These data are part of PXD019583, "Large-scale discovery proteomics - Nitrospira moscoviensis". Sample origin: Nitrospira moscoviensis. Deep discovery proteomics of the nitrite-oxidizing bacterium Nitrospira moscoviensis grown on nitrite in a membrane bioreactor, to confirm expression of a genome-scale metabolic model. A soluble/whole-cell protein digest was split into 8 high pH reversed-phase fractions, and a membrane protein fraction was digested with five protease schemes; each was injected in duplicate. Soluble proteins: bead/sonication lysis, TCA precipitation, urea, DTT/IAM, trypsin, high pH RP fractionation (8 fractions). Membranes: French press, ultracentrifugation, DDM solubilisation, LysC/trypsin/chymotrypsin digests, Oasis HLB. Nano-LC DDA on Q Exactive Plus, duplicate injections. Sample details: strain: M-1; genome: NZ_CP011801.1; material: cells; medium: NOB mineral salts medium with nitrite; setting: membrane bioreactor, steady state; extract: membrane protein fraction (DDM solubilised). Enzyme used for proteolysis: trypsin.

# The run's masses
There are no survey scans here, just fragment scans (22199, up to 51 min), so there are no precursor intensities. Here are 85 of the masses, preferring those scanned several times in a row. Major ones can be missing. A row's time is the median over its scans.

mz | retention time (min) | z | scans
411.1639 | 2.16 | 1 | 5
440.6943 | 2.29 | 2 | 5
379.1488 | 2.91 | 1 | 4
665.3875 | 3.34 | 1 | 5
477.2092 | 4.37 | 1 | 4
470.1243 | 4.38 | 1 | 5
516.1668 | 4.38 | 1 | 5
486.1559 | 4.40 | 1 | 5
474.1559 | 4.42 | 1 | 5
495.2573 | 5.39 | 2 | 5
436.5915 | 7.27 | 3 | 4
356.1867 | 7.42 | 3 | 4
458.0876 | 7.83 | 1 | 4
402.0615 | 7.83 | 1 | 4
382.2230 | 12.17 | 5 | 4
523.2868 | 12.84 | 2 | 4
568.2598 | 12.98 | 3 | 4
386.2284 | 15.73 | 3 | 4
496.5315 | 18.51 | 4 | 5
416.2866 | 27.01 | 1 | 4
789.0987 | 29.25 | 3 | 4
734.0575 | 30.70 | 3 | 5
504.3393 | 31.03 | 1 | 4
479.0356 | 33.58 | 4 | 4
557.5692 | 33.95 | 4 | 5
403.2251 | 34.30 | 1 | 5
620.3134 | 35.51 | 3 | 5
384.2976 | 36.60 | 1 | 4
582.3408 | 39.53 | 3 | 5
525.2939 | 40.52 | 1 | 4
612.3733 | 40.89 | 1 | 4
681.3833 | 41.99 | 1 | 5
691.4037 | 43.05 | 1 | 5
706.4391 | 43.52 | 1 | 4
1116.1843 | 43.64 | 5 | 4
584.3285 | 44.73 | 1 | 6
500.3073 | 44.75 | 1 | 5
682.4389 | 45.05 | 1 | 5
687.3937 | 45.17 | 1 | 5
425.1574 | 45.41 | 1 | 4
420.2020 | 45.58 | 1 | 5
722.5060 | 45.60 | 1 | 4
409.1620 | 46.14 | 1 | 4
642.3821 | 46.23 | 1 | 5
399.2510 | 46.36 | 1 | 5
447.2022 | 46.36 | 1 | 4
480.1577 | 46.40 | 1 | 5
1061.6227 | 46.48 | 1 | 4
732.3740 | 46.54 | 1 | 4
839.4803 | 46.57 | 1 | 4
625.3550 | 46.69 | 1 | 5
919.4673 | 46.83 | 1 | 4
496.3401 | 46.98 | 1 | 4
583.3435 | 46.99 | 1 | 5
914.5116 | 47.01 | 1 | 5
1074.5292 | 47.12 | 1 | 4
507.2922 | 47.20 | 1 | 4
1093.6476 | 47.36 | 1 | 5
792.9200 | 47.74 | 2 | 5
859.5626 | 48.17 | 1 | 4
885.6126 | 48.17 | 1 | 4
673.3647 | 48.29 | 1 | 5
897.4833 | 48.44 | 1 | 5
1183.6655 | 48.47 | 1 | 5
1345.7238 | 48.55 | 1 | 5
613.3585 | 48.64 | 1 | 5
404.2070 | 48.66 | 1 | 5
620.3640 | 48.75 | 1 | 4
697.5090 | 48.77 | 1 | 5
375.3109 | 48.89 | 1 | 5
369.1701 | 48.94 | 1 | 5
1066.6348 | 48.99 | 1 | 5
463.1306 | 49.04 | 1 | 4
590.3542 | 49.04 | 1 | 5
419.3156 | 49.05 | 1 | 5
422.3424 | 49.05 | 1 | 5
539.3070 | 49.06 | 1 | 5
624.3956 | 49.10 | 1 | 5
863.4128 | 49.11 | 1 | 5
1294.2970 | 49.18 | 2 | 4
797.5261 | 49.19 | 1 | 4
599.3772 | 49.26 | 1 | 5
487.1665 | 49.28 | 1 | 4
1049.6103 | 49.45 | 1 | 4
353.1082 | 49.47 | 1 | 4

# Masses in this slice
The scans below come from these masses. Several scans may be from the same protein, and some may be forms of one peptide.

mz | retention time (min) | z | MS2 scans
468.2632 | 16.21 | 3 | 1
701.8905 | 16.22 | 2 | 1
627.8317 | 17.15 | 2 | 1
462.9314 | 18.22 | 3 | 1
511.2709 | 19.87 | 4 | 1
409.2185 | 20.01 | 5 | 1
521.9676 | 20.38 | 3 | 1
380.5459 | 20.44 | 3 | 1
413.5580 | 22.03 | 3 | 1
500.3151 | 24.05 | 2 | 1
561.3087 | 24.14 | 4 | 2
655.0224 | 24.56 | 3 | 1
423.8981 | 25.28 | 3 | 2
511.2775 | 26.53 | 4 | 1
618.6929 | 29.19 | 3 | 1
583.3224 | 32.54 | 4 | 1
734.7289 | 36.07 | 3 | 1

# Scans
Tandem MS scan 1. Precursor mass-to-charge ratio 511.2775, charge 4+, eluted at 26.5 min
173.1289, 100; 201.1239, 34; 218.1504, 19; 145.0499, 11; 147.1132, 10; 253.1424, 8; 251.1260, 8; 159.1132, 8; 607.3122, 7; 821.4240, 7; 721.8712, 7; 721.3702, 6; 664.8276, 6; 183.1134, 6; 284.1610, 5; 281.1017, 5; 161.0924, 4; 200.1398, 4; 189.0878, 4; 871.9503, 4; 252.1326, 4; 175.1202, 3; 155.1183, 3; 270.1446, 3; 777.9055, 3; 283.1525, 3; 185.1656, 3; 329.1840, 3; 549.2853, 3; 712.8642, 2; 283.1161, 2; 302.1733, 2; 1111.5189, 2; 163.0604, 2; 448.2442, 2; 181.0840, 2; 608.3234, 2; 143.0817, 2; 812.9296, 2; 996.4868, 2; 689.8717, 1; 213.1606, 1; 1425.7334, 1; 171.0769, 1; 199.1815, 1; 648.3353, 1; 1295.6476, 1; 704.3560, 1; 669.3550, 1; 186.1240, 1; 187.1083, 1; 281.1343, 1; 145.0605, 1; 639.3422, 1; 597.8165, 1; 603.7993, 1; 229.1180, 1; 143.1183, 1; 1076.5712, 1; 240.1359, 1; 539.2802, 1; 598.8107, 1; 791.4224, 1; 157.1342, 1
Peak identities: y1 +K at 147.1132, y2 +A at 218.1504, y4 +TE at 448.2442, y5 +T at 549.2853, y7 +IE at 791.4224, y9 +ER at 1076.5712, y10^2 +H at 607.3122, y11^2 +D at 664.8276, y12^2 +L at 721.3702, y13^2 +L at 777.9055, y14^2 +S at 821.4240, y15^2 +T at 871.9503, b2 +SL at 201.1239, y2-H2O at 200.1398, y3-H2O at 329.1840, y12-NH3^2 at 712.8642, b2-H2O at 183.1134, b10-H2O^2 at 539.2802, a2 at 173.1289, internal-TS-CO at 161.0924, internal-TS-H2O at 171.0769, internal-LV-CO at 185.1656, internal-TS at 189.0878, internal-LV at 213.1606, internal-LD at 229.1180, internal-TSL-H2O at 284.1610, internal-TSL at 302.1733, y12^2 M+1 at 721.8712
Peptide candidates:
- SLVTSLLDHERIETTEAK (0.99)
Source protein: Large ribosomal subunit protein bL17 (rplQ, A0A0K2GAN0)

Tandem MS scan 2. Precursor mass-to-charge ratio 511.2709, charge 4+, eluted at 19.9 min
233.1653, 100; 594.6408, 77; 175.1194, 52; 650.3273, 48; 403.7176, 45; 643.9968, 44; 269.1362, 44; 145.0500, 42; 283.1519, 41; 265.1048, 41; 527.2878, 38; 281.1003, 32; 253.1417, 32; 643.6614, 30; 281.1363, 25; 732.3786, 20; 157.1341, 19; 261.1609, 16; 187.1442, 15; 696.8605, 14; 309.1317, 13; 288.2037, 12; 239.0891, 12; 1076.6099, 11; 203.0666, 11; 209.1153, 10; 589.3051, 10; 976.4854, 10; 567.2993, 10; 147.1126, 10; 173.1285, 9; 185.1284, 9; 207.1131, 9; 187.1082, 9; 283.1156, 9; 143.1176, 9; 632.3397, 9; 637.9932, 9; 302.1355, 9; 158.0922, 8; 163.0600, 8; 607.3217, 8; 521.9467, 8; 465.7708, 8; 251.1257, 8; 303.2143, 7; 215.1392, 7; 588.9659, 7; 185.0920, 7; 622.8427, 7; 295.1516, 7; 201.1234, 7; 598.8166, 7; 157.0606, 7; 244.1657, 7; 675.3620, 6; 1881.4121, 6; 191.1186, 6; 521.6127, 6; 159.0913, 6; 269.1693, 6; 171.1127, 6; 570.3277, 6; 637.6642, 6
Peak identities: y1 +R at 175.1194, y6 at 650.3273, y7^2 +R at 403.7176, y10^2 +FKD at 598.8166, y14^3 at 527.2878, y16^3 +SD at 594.6408, y17^3 +F at 643.6614, b2 +LF at 261.1609, y1-NH3 at 158.0922, y13-NH3^2 at 732.3786, b9-NH3 at 976.4854, a2 at 233.1653, internal-VA-CO at 143.1176, internal-VA at 171.1127, internal-SD at 203.0666, internal-SDV at 302.1355, y17^3 M+1 at 643.9968
Peptide candidates:
- LFSDVAGRFKDRPGGYTR (0.90)
Source protein: Large ribosomal subunit protein bL17 (rplQ, A0A0K2GAN0)

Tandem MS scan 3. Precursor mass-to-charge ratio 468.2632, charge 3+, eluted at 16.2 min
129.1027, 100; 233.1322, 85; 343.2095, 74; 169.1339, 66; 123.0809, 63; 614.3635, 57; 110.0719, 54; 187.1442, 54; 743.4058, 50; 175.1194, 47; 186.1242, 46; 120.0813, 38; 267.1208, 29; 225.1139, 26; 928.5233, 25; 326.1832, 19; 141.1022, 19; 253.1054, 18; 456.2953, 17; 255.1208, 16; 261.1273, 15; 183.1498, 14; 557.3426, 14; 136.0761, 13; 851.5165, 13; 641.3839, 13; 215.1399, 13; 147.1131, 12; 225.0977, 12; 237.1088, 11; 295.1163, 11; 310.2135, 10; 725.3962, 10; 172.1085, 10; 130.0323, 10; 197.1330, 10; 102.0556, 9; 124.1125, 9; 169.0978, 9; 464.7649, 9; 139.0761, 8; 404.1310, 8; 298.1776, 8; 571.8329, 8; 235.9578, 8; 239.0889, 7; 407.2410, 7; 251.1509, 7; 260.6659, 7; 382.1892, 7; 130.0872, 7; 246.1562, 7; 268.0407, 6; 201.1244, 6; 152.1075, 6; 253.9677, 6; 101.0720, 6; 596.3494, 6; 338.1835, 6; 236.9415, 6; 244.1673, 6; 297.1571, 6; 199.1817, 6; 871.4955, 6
Peak identities: y1 +R at 175.1194, y2 +A at 246.1562, y3 +P at 343.2095, y3^2 at 172.1085, y4 +L at 456.2953, y5 +T at 557.3426, y6 +G at 614.3635, y7 +E at 743.4058, y8 +K at 871.4955, y9 +G at 928.5233, y9^2 at 464.7649, y11^2 +TL at 571.8329, b2 +M[Oxidation]I at 261.1273, y3-NH3 at 326.1832, y6-H2O at 596.3494, y7-H2O at 725.3962, b3-CH4SO at 298.1776, a2 at 233.1322, E immonium at 102.0556
Peptide candidates:
- M[Oxidation]ITLGKEGTLPAR (0.99)
Source protein: Large ribosomal subunit protein bL17 (rplQ, A0A0K2GAN0)

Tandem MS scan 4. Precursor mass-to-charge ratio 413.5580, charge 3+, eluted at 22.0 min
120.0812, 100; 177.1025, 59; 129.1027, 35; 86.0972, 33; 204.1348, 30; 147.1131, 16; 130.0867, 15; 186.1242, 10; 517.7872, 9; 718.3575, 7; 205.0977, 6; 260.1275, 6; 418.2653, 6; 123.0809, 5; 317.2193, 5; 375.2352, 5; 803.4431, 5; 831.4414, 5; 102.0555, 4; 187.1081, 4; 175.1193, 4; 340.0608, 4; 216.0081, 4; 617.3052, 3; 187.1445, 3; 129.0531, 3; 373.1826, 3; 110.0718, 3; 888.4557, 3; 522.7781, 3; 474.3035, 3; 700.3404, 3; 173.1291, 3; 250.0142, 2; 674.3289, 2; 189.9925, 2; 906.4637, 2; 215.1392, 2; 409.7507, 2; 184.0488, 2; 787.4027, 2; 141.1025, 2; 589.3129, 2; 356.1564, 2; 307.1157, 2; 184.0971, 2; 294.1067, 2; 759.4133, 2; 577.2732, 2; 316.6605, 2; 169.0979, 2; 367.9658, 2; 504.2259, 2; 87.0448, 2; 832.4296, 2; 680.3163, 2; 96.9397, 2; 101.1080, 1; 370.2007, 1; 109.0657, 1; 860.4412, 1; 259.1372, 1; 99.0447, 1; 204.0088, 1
Peak identities: y1 +K at 147.1131, y2 +G at 204.1348, y3 +L at 317.2193, y4 +T at 418.2653, y7^2 +RMI at 409.7507, y9^2 +TD at 517.7872, b2 +GF at 205.0977, b5 +TDR at 577.2732, y1-H2O at 129.1027, y1-NH3 at 130.0867, y2-H2O at 186.1242, y2-NH3 at 187.1081, a2 at 177.1025, internal-IT-CO at 187.1445, internal-IT at 215.1392, internal-TDR at 373.1826, internal-TDRM at 504.2259, L/I immonium at 86.0972, K immonium at 101.1080, F immonium at 120.0812
Peptide candidates:
- GFTDRMITLGK (0.99)
Source protein: Large ribosomal subunit protein bL17 (rplQ, A0A0K2GAN0)

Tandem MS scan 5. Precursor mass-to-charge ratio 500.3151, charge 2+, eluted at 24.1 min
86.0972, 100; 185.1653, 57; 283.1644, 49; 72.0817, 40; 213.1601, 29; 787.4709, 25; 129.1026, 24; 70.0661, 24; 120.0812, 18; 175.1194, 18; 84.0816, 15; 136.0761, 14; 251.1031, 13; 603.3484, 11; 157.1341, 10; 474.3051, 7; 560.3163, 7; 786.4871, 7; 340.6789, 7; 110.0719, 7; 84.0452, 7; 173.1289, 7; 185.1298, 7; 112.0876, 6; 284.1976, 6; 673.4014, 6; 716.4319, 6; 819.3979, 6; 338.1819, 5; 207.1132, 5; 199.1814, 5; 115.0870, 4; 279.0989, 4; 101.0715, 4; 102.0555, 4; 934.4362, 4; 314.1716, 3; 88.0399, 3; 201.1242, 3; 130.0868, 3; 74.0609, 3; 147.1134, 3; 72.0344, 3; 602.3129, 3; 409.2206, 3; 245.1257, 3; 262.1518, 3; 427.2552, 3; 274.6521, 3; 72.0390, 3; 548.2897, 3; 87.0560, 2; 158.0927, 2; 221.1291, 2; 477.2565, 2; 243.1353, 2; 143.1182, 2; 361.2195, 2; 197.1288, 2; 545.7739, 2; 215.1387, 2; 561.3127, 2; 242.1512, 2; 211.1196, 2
Peak identities: y1 +R at 175.1194, y2 +S at 262.1518, y3 +V at 361.2195, y4 +L at 474.3051, y5 +E at 603.3484, y6 +I at 716.4319, y7 +A at 787.4709, b2 +LV at 213.1601, b3 +A at 284.1976, y1-NH3 at 158.0927, y2-NH3 at 245.1257, a2 at 185.1653, internal-AI-CO at 157.1341, internal-AI at 185.1298, internal-IE-CO at 215.1387, internal-IE at 243.1353, internal-AIE at 314.1716, internal-AIEL at 427.2552, V immonium at 72.0817, E-H2O immonium at 84.0452, L/I immonium at 86.0972, E immonium at 102.0555, R-NH3 immonium at 112.0876
Peptide candidates:
- LVAIELVSR (0.99)
Source protein: Large ribosomal subunit protein bL17 (rplQ, A0A0K2GAN0)

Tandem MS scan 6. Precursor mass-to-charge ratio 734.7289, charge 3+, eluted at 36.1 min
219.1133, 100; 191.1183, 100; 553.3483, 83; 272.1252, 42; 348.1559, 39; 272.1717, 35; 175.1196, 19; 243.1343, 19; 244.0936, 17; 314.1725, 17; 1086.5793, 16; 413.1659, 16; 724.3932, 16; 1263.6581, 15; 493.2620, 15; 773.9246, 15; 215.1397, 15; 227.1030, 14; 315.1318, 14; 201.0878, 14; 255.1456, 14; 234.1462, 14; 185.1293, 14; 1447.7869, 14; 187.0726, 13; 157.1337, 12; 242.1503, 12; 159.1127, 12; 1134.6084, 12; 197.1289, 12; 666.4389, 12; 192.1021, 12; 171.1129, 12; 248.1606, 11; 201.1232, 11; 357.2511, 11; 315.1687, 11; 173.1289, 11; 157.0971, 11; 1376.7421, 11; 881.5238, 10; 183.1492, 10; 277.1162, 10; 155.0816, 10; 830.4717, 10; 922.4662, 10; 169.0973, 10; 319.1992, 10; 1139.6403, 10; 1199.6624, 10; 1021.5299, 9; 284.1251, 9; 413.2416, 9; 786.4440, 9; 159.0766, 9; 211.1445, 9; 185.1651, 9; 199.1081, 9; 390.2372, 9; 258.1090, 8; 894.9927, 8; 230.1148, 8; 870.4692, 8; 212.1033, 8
Peak identities: y2 +SK at 234.1462, y5 +AST at 493.2620, y9 at 922.4662, y10 +V at 1021.5299, y11 +L at 1134.6084, y12 +E at 1263.6581, y13 +I at 1376.7421, y14 +A at 1447.7869, y14^2 at 724.3932, y15^2 +V at 773.9246, y16^2 +L at 830.4717, y17^2 +E at 894.9927, b2 +VG at 157.0971, b3 +D at 272.1252
Peptide candidates:
- VGDAAELVAIELVSRADASTSK (0.99)
Source protein: Large ribosomal subunit protein bL17 (rplQ, A0A0K2GAN0)

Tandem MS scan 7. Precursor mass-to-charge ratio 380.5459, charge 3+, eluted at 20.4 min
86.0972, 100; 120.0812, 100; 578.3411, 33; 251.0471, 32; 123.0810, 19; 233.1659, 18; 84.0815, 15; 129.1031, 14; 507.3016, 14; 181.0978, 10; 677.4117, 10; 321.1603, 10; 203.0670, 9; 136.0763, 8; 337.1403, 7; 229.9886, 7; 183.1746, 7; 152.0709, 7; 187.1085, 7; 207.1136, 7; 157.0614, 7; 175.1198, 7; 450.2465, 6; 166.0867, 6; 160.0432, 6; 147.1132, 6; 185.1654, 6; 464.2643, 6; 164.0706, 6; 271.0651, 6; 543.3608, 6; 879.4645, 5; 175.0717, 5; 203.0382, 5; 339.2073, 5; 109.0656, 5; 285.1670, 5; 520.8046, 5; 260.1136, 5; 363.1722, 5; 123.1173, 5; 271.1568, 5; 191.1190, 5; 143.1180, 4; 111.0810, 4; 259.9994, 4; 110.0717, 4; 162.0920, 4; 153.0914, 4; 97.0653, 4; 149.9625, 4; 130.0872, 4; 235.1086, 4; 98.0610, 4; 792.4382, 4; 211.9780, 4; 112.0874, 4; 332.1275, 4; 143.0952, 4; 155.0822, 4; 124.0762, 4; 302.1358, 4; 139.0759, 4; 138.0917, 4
Peak identities: y1 +K at 147.1132, y4 +GRF at 507.3016, y5 +A at 578.3411, y6 +V at 677.4117, y6^2 at 339.2073, y7 +D at 792.4382, y8 +S at 879.4645, y1-H2O at 129.1031, y1-NH3 at 130.0872, a2 at 233.1659, internal-SD-CO at 175.0717, internal-SD at 203.0670, internal-FS-CO at 207.1136, internal-FS at 235.1086, internal-AGR at 285.1670, internal-SDV at 302.1358, K-NH3 immonium at 84.0815, L/I immonium at 86.0972, R-NH3 immonium at 112.0874, F immonium at 120.0812
Peptide candidates:
- LFSDVAGRFK (0.99)
Source protein: Large ribosomal subunit protein bL17 (rplQ, A0A0K2GAN0)

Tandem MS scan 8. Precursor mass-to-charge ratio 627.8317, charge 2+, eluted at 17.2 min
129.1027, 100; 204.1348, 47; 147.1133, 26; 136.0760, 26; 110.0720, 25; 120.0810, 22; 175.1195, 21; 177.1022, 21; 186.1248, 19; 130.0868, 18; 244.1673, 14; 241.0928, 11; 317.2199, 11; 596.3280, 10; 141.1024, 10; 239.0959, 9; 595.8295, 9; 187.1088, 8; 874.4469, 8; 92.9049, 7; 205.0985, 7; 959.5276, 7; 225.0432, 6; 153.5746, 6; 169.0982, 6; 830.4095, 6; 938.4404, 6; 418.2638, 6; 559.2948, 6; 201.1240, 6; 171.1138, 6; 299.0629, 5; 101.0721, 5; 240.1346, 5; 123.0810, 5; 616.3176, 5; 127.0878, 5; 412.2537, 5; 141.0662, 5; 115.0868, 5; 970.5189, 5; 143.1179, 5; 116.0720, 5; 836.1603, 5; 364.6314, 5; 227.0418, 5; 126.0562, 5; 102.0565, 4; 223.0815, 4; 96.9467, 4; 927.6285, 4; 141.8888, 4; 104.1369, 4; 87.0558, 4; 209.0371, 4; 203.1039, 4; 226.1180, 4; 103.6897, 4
Against scan 4, the neutral mass is about 16.00 Da heavier. The peaks in common include that scan's b2, y1, y2, y3 and y4.
Peak identities: y1 +K at 147.1133, y2 +G at 204.1348, y3 +L at 317.2199, y4 +T at 418.2638, b2 +GF at 205.0985, b8 at 938.4404, y1-H2O at 129.1027, y1-NH3 at 130.0868, y2-H2O at 186.1248, y2-NH3 at 187.1088, b8-CH4SO at 874.4469, a2 at 177.1022, prec-CH4SO^2 at 595.8295, F immonium at 120.0810, prec-CH4SO^2 M+1 at 596.3280
Peptide candidates:
- GFTDRM[Oxidation]ITLGK (0.99)
Source protein: Large ribosomal subunit protein bL17 (rplQ, A0A0K2GAN0)

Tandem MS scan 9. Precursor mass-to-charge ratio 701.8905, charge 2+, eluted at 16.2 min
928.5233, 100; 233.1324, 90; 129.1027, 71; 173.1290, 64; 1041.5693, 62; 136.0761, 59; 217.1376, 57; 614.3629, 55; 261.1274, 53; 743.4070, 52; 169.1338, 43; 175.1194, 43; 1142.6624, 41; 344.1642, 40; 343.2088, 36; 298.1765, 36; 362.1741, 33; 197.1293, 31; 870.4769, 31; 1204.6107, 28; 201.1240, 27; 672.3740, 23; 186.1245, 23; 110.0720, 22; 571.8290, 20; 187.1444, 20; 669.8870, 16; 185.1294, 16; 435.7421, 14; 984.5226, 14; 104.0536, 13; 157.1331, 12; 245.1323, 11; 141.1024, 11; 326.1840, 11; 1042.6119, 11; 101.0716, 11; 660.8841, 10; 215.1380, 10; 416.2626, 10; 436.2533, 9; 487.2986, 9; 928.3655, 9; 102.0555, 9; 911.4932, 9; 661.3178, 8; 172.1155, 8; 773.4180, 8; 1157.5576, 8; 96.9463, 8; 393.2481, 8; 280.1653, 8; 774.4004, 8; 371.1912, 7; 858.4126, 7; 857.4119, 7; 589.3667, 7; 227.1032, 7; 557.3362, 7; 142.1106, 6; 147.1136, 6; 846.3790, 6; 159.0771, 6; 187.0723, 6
The same neutral mass as scan 3, in a different charge state and at about the same time. Recurring here: scan 3's b2, y1, y3, y5, y6, y7, y9 and y11^2.
Peak identities: y1 +R at 175.1194, y3 +PA at 343.2088, y5 +TL at 557.3362, y6 +G at 614.3629, y7 +E at 743.4070, y8^2 +K at 436.2533, y9 +G at 928.5233, y11 +TL at 1142.6624, y11^2 at 571.8290, b2 +M[Oxidation]I at 261.1274, b3 +T at 362.1741, y3-NH3 at 326.1840, y9-NH3 at 911.4932, b2-CH4SO at 197.1293, b3-CH4SO at 298.1765, b3-H2O at 344.1642, a2 at 233.1324, prec-CH4SO^2 at 669.8870, internal-GT at 159.0771, internal-GK at 186.1245, internal-EG at 187.0723, internal-IT-CO at 187.1444, internal-IT at 215.1380, E immonium at 102.0555, M immonium at 104.0536
Peptide candidates:
- M[Oxidation]ITLGKEGTLPAR (0.99)
Source protein: Large ribosomal subunit protein bL17 (rplQ, A0A0K2GAN0)

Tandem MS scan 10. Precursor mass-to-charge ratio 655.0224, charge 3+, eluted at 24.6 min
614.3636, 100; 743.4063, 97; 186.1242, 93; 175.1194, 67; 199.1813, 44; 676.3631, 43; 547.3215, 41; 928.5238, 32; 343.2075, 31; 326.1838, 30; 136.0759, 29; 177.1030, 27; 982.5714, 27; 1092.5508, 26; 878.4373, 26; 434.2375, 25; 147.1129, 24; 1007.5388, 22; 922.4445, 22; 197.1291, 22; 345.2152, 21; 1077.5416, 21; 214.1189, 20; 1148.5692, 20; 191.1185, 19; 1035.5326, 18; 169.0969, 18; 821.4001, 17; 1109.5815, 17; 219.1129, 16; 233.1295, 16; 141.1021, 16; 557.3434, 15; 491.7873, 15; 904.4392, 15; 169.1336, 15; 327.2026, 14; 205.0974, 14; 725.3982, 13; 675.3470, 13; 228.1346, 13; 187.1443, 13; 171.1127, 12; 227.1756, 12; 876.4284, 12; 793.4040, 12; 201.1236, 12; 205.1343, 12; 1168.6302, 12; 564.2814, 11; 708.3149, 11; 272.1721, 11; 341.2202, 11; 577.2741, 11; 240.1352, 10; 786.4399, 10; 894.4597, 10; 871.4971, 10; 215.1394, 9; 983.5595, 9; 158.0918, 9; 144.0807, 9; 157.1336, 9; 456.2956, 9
Compared with scan 4, this peptide measures about 724.39 Da heavier. The peaks in common include that scan's b2 and b5. Moved by the same mass: that scan's y1 to 871.4971 (y8 here), y2 to 928.5238 (y9 here).
Peak identities: y1 +R at 175.1194, y3 +PA at 343.2075, y4 +L at 456.2956, y5 +T at 557.3434, y6 +G at 614.3636, y7 +E at 743.4063, y8 +K at 871.4971, y9 +G at 928.5238, b2 +GF at 205.0974, b5 +TDR at 577.2741, b6 +M at 708.3149, b7 +I at 821.4001, b8 +T at 922.4445, b9 +L at 1035.5326, b10 +G at 1092.5508, b12^2 +KE at 675.3470, y1-NH3 at 158.0918, y3-NH3 at 326.1838, y7-H2O at 725.3982, b8-H2O at 904.4392, a2 at 177.1030, a7 at 793.4040, a9 at 1007.5388, internal-PA-CO at 141.1021, internal-PA at 169.0969, internal-LG at 171.1127, internal-GK at 186.1242, internal-IT-CO at 187.1443, internal-IT-H2O at 197.1291, internal-IT at 215.1394
Peptide candidates:
- GFTDRMITLGKEGTLPAR (0.99)
Source protein: Large ribosomal subunit protein bL17 (rplQ, A0A0K2GAN0)

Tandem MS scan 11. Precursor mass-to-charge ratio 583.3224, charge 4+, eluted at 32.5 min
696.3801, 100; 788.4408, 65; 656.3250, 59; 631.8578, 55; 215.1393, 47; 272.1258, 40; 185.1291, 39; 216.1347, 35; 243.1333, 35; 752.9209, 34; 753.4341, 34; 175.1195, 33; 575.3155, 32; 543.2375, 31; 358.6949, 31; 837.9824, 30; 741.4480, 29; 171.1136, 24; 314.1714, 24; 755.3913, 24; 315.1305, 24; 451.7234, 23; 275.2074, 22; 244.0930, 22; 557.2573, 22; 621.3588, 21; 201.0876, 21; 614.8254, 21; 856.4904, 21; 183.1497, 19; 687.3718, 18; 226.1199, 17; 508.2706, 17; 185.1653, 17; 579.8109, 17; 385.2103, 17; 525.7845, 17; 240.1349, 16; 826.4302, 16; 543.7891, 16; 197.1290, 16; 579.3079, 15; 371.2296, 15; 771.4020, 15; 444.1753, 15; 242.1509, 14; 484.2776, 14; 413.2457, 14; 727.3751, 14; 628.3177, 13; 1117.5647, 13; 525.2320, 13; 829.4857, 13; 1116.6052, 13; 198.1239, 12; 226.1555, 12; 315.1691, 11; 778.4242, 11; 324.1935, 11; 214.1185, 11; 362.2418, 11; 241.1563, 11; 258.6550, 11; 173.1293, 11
Compared with scan 6, this peptide measures about 128.10 Da heavier. Recurring here: scan 6's b3. Moved by the same mass, divided by the ion's charge: scan 6's y2 to 362.2418 (y3 here), y5 to 621.3588 (y6 here), y14^2 to 788.4408 (y15^2 here), y15^2 to 837.9824 (y16^2 here).
Peak identities: y2 +KK at 275.2074, y3 +S at 362.2418, y6 +AST at 621.3588, y10^2 at 525.7845, y11^2 +V at 575.3155, y12^2 +L at 631.8578, y13^2 +E at 696.3801, y14^2 +I at 752.9209, y15^2 +A at 788.4408, y16^2 +V at 837.9824, b3 +VGD at 272.1258, b6 +AAE at 543.2375, b7 +L at 656.3250, b8 +V at 755.3913, b9 +A at 826.4302, y13-H2O^2 at 687.3718, b6-H2O at 525.2320, internal-VA at 171.1136, internal-AI at 185.1291, internal-SK-H2O at 198.1239, internal-AE at 201.0876, internal-EL-CO at 215.1393, internal-SK at 216.1347, internal-EL at 243.1333, internal-GDA at 244.0930, internal-AEL at 314.1714, internal-GDAA at 315.1305, internal-AAEL at 385.2103
Peptide candidates:
- VGDAAELVAIELVSRADASTSKK (0.99)
Source protein: Large ribosomal subunit protein bL17 (rplQ, A0A0K2GAN0)

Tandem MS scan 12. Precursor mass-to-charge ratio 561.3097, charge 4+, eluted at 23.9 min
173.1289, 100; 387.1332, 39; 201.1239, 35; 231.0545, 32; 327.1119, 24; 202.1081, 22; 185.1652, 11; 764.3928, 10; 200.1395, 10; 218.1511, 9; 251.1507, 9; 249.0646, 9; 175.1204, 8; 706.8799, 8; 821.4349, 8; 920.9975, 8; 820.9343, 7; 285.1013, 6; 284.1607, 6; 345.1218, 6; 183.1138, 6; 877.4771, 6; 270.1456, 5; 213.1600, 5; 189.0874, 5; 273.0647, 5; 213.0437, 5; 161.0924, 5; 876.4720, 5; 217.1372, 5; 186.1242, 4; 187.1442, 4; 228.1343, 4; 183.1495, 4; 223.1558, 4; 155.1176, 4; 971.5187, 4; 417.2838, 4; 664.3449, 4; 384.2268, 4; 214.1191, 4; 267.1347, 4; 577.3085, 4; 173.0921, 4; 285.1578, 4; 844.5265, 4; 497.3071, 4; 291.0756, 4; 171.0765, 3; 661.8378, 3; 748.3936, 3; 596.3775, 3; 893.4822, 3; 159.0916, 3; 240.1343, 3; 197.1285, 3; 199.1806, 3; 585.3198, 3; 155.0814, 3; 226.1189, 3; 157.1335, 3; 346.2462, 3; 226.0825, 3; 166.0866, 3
Peak identities: y2 +AK at 218.1511, y3 +K at 346.2462, y4 +A at 417.2838, y12^2 at 706.8799, y13^2 +D at 764.3928, y14^2 +L at 820.9343, y15^3 +L at 585.3198, y16^2 +S at 920.9975, y17^2 +T at 971.5187, b2 +SL at 201.1239, y2-H2O at 200.1395, b2-H2O at 183.1138, a2 at 173.1289, y14^2 M+1 at 821.4349
Peptide candidates:
- SLVTSLLDHERIETTEAKAK at M+1 (0.99)
Source protein: Large ribosomal subunit protein bL17 (rplQ, A0A0K2GAN0)

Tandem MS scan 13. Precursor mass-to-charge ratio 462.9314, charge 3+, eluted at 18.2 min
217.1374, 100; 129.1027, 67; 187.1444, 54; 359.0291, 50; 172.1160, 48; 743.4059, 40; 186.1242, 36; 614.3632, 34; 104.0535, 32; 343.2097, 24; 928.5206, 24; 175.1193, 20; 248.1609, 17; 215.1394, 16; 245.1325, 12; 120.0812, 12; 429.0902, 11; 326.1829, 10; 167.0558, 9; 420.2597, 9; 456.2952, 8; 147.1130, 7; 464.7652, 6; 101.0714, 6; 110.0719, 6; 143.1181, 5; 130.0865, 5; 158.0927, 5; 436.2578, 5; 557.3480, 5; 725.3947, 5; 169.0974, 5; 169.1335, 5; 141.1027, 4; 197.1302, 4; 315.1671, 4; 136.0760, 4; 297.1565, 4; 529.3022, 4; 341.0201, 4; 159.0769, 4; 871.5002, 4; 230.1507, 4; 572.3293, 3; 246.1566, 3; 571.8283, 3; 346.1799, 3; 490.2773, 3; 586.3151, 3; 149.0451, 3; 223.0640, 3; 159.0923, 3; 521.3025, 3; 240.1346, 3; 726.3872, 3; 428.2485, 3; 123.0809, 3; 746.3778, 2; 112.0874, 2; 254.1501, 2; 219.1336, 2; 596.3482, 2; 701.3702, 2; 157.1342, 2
Relative to scan 9, the neutral mass is about 15.99 Da lighter. Recurring here: that scan's y1, y3, y6, y7, y8^2, y9 and y11^2. Moved by the same mass: that scan's b2 to 245.1325, b3 to 346.1799.
Peak identities: y1 +R at 175.1193, y2 +A at 246.1566, y3 +P at 343.2097, y4 +L at 456.2952, y6 +GT at 614.3632, y7 +E at 743.4059, y8 +K at 871.5002, y8^2 at 436.2578, y9 +G at 928.5206, y9^2 at 464.7652, y10^2 +L at 521.3025, y11^2 +T at 571.8283, b2 +MI at 245.1325, b3 +T at 346.1799, y1-NH3 at 158.0927, y3-NH3 at 326.1829, y6-H2O at 596.3482, y7-H2O at 725.3947, a2 at 217.1374, internal-PA-CO at 141.1027, internal-GT at 159.0769, internal-PA at 169.0974, internal-GK at 186.1242, internal-IT-CO at 187.1444, internal-IT-H2O at 197.1302, internal-IT at 215.1394, internal-GKE-H2O at 297.1565, internal-GKE at 315.1671, internal-LGKE at 428.2485, M immonium at 104.0535, R-NH3 immonium at 112.0874, y11^2 M+1 at 572.3293
Peptide candidates:
- MITLGKEGTLPAR (0.99)
Source protein: Large ribosomal subunit protein bL17 (rplQ, A0A0K2GAN0)

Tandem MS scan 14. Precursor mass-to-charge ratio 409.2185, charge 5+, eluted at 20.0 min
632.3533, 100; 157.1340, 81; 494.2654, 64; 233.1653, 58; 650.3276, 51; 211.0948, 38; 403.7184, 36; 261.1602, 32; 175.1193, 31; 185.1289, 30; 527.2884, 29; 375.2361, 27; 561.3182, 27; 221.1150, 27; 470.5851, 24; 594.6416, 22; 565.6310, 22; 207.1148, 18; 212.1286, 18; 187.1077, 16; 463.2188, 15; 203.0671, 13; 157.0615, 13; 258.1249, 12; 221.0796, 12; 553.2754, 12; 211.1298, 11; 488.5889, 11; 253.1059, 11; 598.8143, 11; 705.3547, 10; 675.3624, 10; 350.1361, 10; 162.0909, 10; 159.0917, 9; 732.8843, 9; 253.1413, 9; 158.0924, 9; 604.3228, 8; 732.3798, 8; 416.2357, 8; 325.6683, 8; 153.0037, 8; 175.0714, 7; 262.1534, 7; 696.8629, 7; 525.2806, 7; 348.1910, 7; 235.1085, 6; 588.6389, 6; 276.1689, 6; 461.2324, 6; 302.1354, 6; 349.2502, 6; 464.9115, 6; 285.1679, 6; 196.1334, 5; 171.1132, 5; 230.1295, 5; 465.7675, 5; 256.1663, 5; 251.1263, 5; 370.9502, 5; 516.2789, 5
Same neutral mass as scan 2, at another charge and at about the same time. Shared peaks include scan 2's b2, y1, y6, y7^2, y10^2, y14^3 and y16^3.
Peak identities: y1 +R at 175.1193, y2 +T at 276.1689, y5 +GGY at 553.2754, y6 +P at 650.3276, y6^2 at 325.6683, y7^2 +R at 403.7184, y8^2 +D at 461.2324, y9^2 +K at 525.2806, y10^2 +F at 598.8143, y12^3 +GR at 470.5851, y13^3 +A at 494.2654, y14^3 +V at 527.2884, y15^3 +D at 565.6310, y16^3 +S at 594.6416, b2 +LF at 261.1602, b3 +S at 348.1910, b4 +D at 463.2188, b14^3 at 516.2789, y1-NH3 at 158.0924, y13-NH3^2 at 732.3798, a2 at 233.1653, internal-VA at 171.1132, internal-SD-CO at 175.0714, internal-SD at 203.0671, internal-FS-CO at 207.1148, internal-FS at 235.1085, internal-AGR at 285.1679, internal-SDV at 302.1354, internal-FSD at 350.1361, y13-NH3^2 M+1 at 732.8843
Peptide candidates:
- LFSDVAGRFKDRPGGYTR (0.99)
Source protein: Large ribosomal subunit protein bL17 (rplQ, A0A0K2GAN0)

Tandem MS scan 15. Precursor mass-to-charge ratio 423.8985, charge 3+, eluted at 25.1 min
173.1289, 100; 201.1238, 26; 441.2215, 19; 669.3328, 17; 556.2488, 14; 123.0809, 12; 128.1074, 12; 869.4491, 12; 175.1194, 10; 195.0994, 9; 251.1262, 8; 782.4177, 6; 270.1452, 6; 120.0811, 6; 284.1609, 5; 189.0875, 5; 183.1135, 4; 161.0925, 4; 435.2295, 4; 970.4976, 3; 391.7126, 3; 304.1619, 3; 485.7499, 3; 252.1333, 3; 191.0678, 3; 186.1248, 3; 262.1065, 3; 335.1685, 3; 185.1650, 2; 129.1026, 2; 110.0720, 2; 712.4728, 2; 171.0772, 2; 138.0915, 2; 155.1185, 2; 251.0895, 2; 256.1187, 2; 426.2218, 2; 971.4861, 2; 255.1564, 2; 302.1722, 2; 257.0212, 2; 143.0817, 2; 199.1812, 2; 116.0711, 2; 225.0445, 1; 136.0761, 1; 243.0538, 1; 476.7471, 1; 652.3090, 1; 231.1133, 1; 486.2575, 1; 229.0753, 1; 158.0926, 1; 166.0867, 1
Against scan 1, the neutral mass is about 772.41 Da lighter. Recurring here: scan 1's b2. Moved by the same mass, divided by the ion's charge: scan 1's y9 to 304.1619 (y2 here), y12^2 to 335.1685 (y5^2 here), y13^2 to 391.7126 (y6^2 here), y14^2 to 435.2295 (y7^2 here), y15^2 to 485.7499 (y8^2 here).
Peak identities: y1 +R at 175.1194, y2 +E at 304.1619, y3 +H at 441.2215, y4 +D at 556.2488, y5 +L at 669.3328, y5^2 at 335.1685, y6 +L at 782.4177, y6^2 at 391.7126, y7 +S at 869.4491, y7^2 at 435.2295, y8 +T at 970.4976, y8^2 at 485.7499, b2 +SL at 201.1238, y1-NH3 at 158.0926, y5-NH3 at 652.3090, y7-H2O^2 at 426.2218, y8-H2O^2 at 476.7471, b2-H2O at 183.1135, a2 at 173.1289, internal-TS-CO at 161.0925, internal-TS-H2O at 171.0772, internal-TS at 189.0875, internal-TSL-H2O at 284.1609, internal-TSL at 302.1722, H immonium at 110.0720
Peptide candidates:
- SLVTSLLDHER (0.99)
Source protein: Large ribosomal subunit protein bL17 (rplQ, A0A0K2GAN0)

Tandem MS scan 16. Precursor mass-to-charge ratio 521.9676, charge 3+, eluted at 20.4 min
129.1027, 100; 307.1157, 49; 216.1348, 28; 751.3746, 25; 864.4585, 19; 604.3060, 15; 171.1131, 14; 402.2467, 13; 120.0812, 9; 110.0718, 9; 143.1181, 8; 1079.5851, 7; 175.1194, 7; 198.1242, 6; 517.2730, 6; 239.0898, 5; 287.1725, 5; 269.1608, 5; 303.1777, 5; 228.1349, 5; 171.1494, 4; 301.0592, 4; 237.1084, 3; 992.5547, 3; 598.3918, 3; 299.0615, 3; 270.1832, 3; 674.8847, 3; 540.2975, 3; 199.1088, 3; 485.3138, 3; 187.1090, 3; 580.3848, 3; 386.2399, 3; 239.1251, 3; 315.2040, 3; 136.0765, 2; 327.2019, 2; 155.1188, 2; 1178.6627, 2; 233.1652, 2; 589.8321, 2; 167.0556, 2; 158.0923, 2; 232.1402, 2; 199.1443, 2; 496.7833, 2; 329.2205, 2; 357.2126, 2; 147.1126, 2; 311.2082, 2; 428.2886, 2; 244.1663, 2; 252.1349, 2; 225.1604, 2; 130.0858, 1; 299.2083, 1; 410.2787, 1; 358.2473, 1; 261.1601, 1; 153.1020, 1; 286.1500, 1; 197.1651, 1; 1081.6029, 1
Peak identities: y1 +R at 175.1194, y2 +G at 232.1402, y3 +A at 303.1777, y4 +V at 402.2467, y5 +D at 517.2730, y6 +S at 604.3060, y7 +F at 751.3746, y8 +L at 864.4585, y9 +K at 992.5547, y9^2 at 496.7833, y10 +S at 1079.5851, y10^2 at 540.2975, y11 +V at 1178.6627, y11^2 at 589.8321, y13^2 +AV at 674.8847, b2 +SK at 216.1348, b3 +A at 287.1725, b4 +V at 386.2399, b5 +V at 485.3138, y1-NH3 at 158.0923, y3-NH3 at 286.1500, b2-H2O at 198.1242, b2-NH3 at 199.1088, b3-H2O at 269.1608, a4 at 358.2473, internal-AV-CO at 143.1181, internal-AV at 171.1131, internal-VV-CO at 171.1494, internal-VS at 187.1090, internal-VV at 199.1443, internal-VAG at 228.1349, internal-LF-CO at 233.1652, internal-LF at 261.1601, internal-AVV at 270.1832, internal-KAV at 299.2083, internal-SKL-H2O at 311.2082, internal-VSK at 315.2040, internal-SKL at 329.2205, internal-AVVS at 357.2126, internal-VSKL at 428.2886, F immonium at 120.0812
Peptide candidates:
- SKAVVSKLFSDVAGR (0.99)
Source protein: Large ribosomal subunit protein bL17 (rplQ, A0A0K2GAN0)

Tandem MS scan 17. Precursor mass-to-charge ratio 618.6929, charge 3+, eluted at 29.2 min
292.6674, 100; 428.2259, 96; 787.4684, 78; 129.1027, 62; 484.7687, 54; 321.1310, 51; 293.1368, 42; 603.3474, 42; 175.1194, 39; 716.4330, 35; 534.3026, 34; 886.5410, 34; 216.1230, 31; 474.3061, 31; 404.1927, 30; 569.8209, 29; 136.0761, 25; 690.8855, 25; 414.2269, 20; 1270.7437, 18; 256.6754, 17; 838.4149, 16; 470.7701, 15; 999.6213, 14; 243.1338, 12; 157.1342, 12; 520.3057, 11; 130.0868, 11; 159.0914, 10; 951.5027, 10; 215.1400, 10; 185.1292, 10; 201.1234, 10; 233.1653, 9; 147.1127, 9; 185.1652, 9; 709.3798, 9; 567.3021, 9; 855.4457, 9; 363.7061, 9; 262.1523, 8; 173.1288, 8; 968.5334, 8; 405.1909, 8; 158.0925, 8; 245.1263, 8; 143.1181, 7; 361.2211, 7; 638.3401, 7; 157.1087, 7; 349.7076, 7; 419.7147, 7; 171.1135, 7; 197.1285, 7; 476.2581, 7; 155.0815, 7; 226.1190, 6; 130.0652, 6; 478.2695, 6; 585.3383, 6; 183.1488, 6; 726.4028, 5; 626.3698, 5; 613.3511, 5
Relative to scan 5, the neutral mass is about 854.44 Da heavier. Recurring here: scan 5's y1, y2, y3, y4, y5, y6 and y7.
Peak identities: y1 +R at 175.1194, y2 +S at 262.1523, y3 +V at 361.2211, y4 +L at 474.3061, y5 +E at 603.3474, y6 +I at 716.4330, y7 +A at 787.4684, y8 +V at 886.5410, y9 +L at 999.6213, y12 +AAE at 1270.7437, b2^2 +RR at 157.1087, b5^2 +VGD at 292.6674, b7 +AA at 726.4028, b7^2 at 363.7061, b8 +E at 855.4457, b8^2 at 428.2259, b9 +L at 968.5334, b9^2 at 484.7687, b10^2 +V at 534.3026, b11^2 +A at 569.8209, b12^2 +I at 626.3698, b13^2 +E at 690.8855, y1-NH3 at 158.0925, y2-NH3 at 245.1263, y5-H2O at 585.3383, b5-NH3 at 567.3021, b6-NH3 at 638.3401, b7-NH3 at 709.3798, b8-NH3 at 838.4149, b8-NH3^2 at 419.7147, b9-NH3 at 951.5027, b9-NH3^2 at 476.2581, internal-VA-CO at 143.1181, internal-AI-CO at 157.1342, internal-VA at 171.1135, internal-AI at 185.1292, internal-EL-CO at 215.1400, internal-EL at 243.1338
Peptide candidates:
- RRVGDAAELVAIELVSR (0.99)
Source protein: Large ribosomal subunit protein bL17 (rplQ, A0A0K2GAN0)

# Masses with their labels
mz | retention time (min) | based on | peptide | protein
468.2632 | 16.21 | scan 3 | M[Oxidation]ITLGKEGTLPAR | rplQ
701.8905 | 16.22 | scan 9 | M[Oxidation]ITLGKEGTLPAR | rplQ
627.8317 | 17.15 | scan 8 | GFTDRM[Oxidation]ITLGK | rplQ
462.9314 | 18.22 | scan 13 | MITLGKEGTLPAR | rplQ
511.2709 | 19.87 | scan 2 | LFSDVAGRFKDRPGGYTR | rplQ
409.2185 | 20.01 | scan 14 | LFSDVAGRFKDRPGGYTR | rplQ
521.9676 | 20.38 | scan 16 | SKAVVSKLFSDVAGR | rplQ
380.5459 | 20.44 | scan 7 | LFSDVAGRFK | rplQ
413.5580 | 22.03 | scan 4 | GFTDRMITLGK | rplQ
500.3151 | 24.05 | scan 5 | LVAIELVSR | rplQ
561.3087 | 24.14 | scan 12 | SLVTSLLDHERIETTEAKAK at M+1 | rplQ
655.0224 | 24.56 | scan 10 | GFTDRMITLGKEGTLPAR | rplQ
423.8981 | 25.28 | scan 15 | SLVTSLLDHER | rplQ
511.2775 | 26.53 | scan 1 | SLVTSLLDHERIETTEAK | rplQ
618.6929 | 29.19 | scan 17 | RRVGDAAELVAIELVSR | rplQ
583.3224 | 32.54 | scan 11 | VGDAAELVAIELVSRADASTSKK | rplQ
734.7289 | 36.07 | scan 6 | VGDAAELVAIELVSRADASTSK | rplQ

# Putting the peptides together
- Scans 1, 2, 3, 4, 5, 6, 7, 8, 9, 10, 11, 12, 13, 14, 15, 16 and 17: 13 peptides of Large ribosomal subunit protein bL17 (rplQ, A0A0K2GAN0). These scans cover residues 23-42, 46-63, 72-96 and 102-126 of its 142 residues.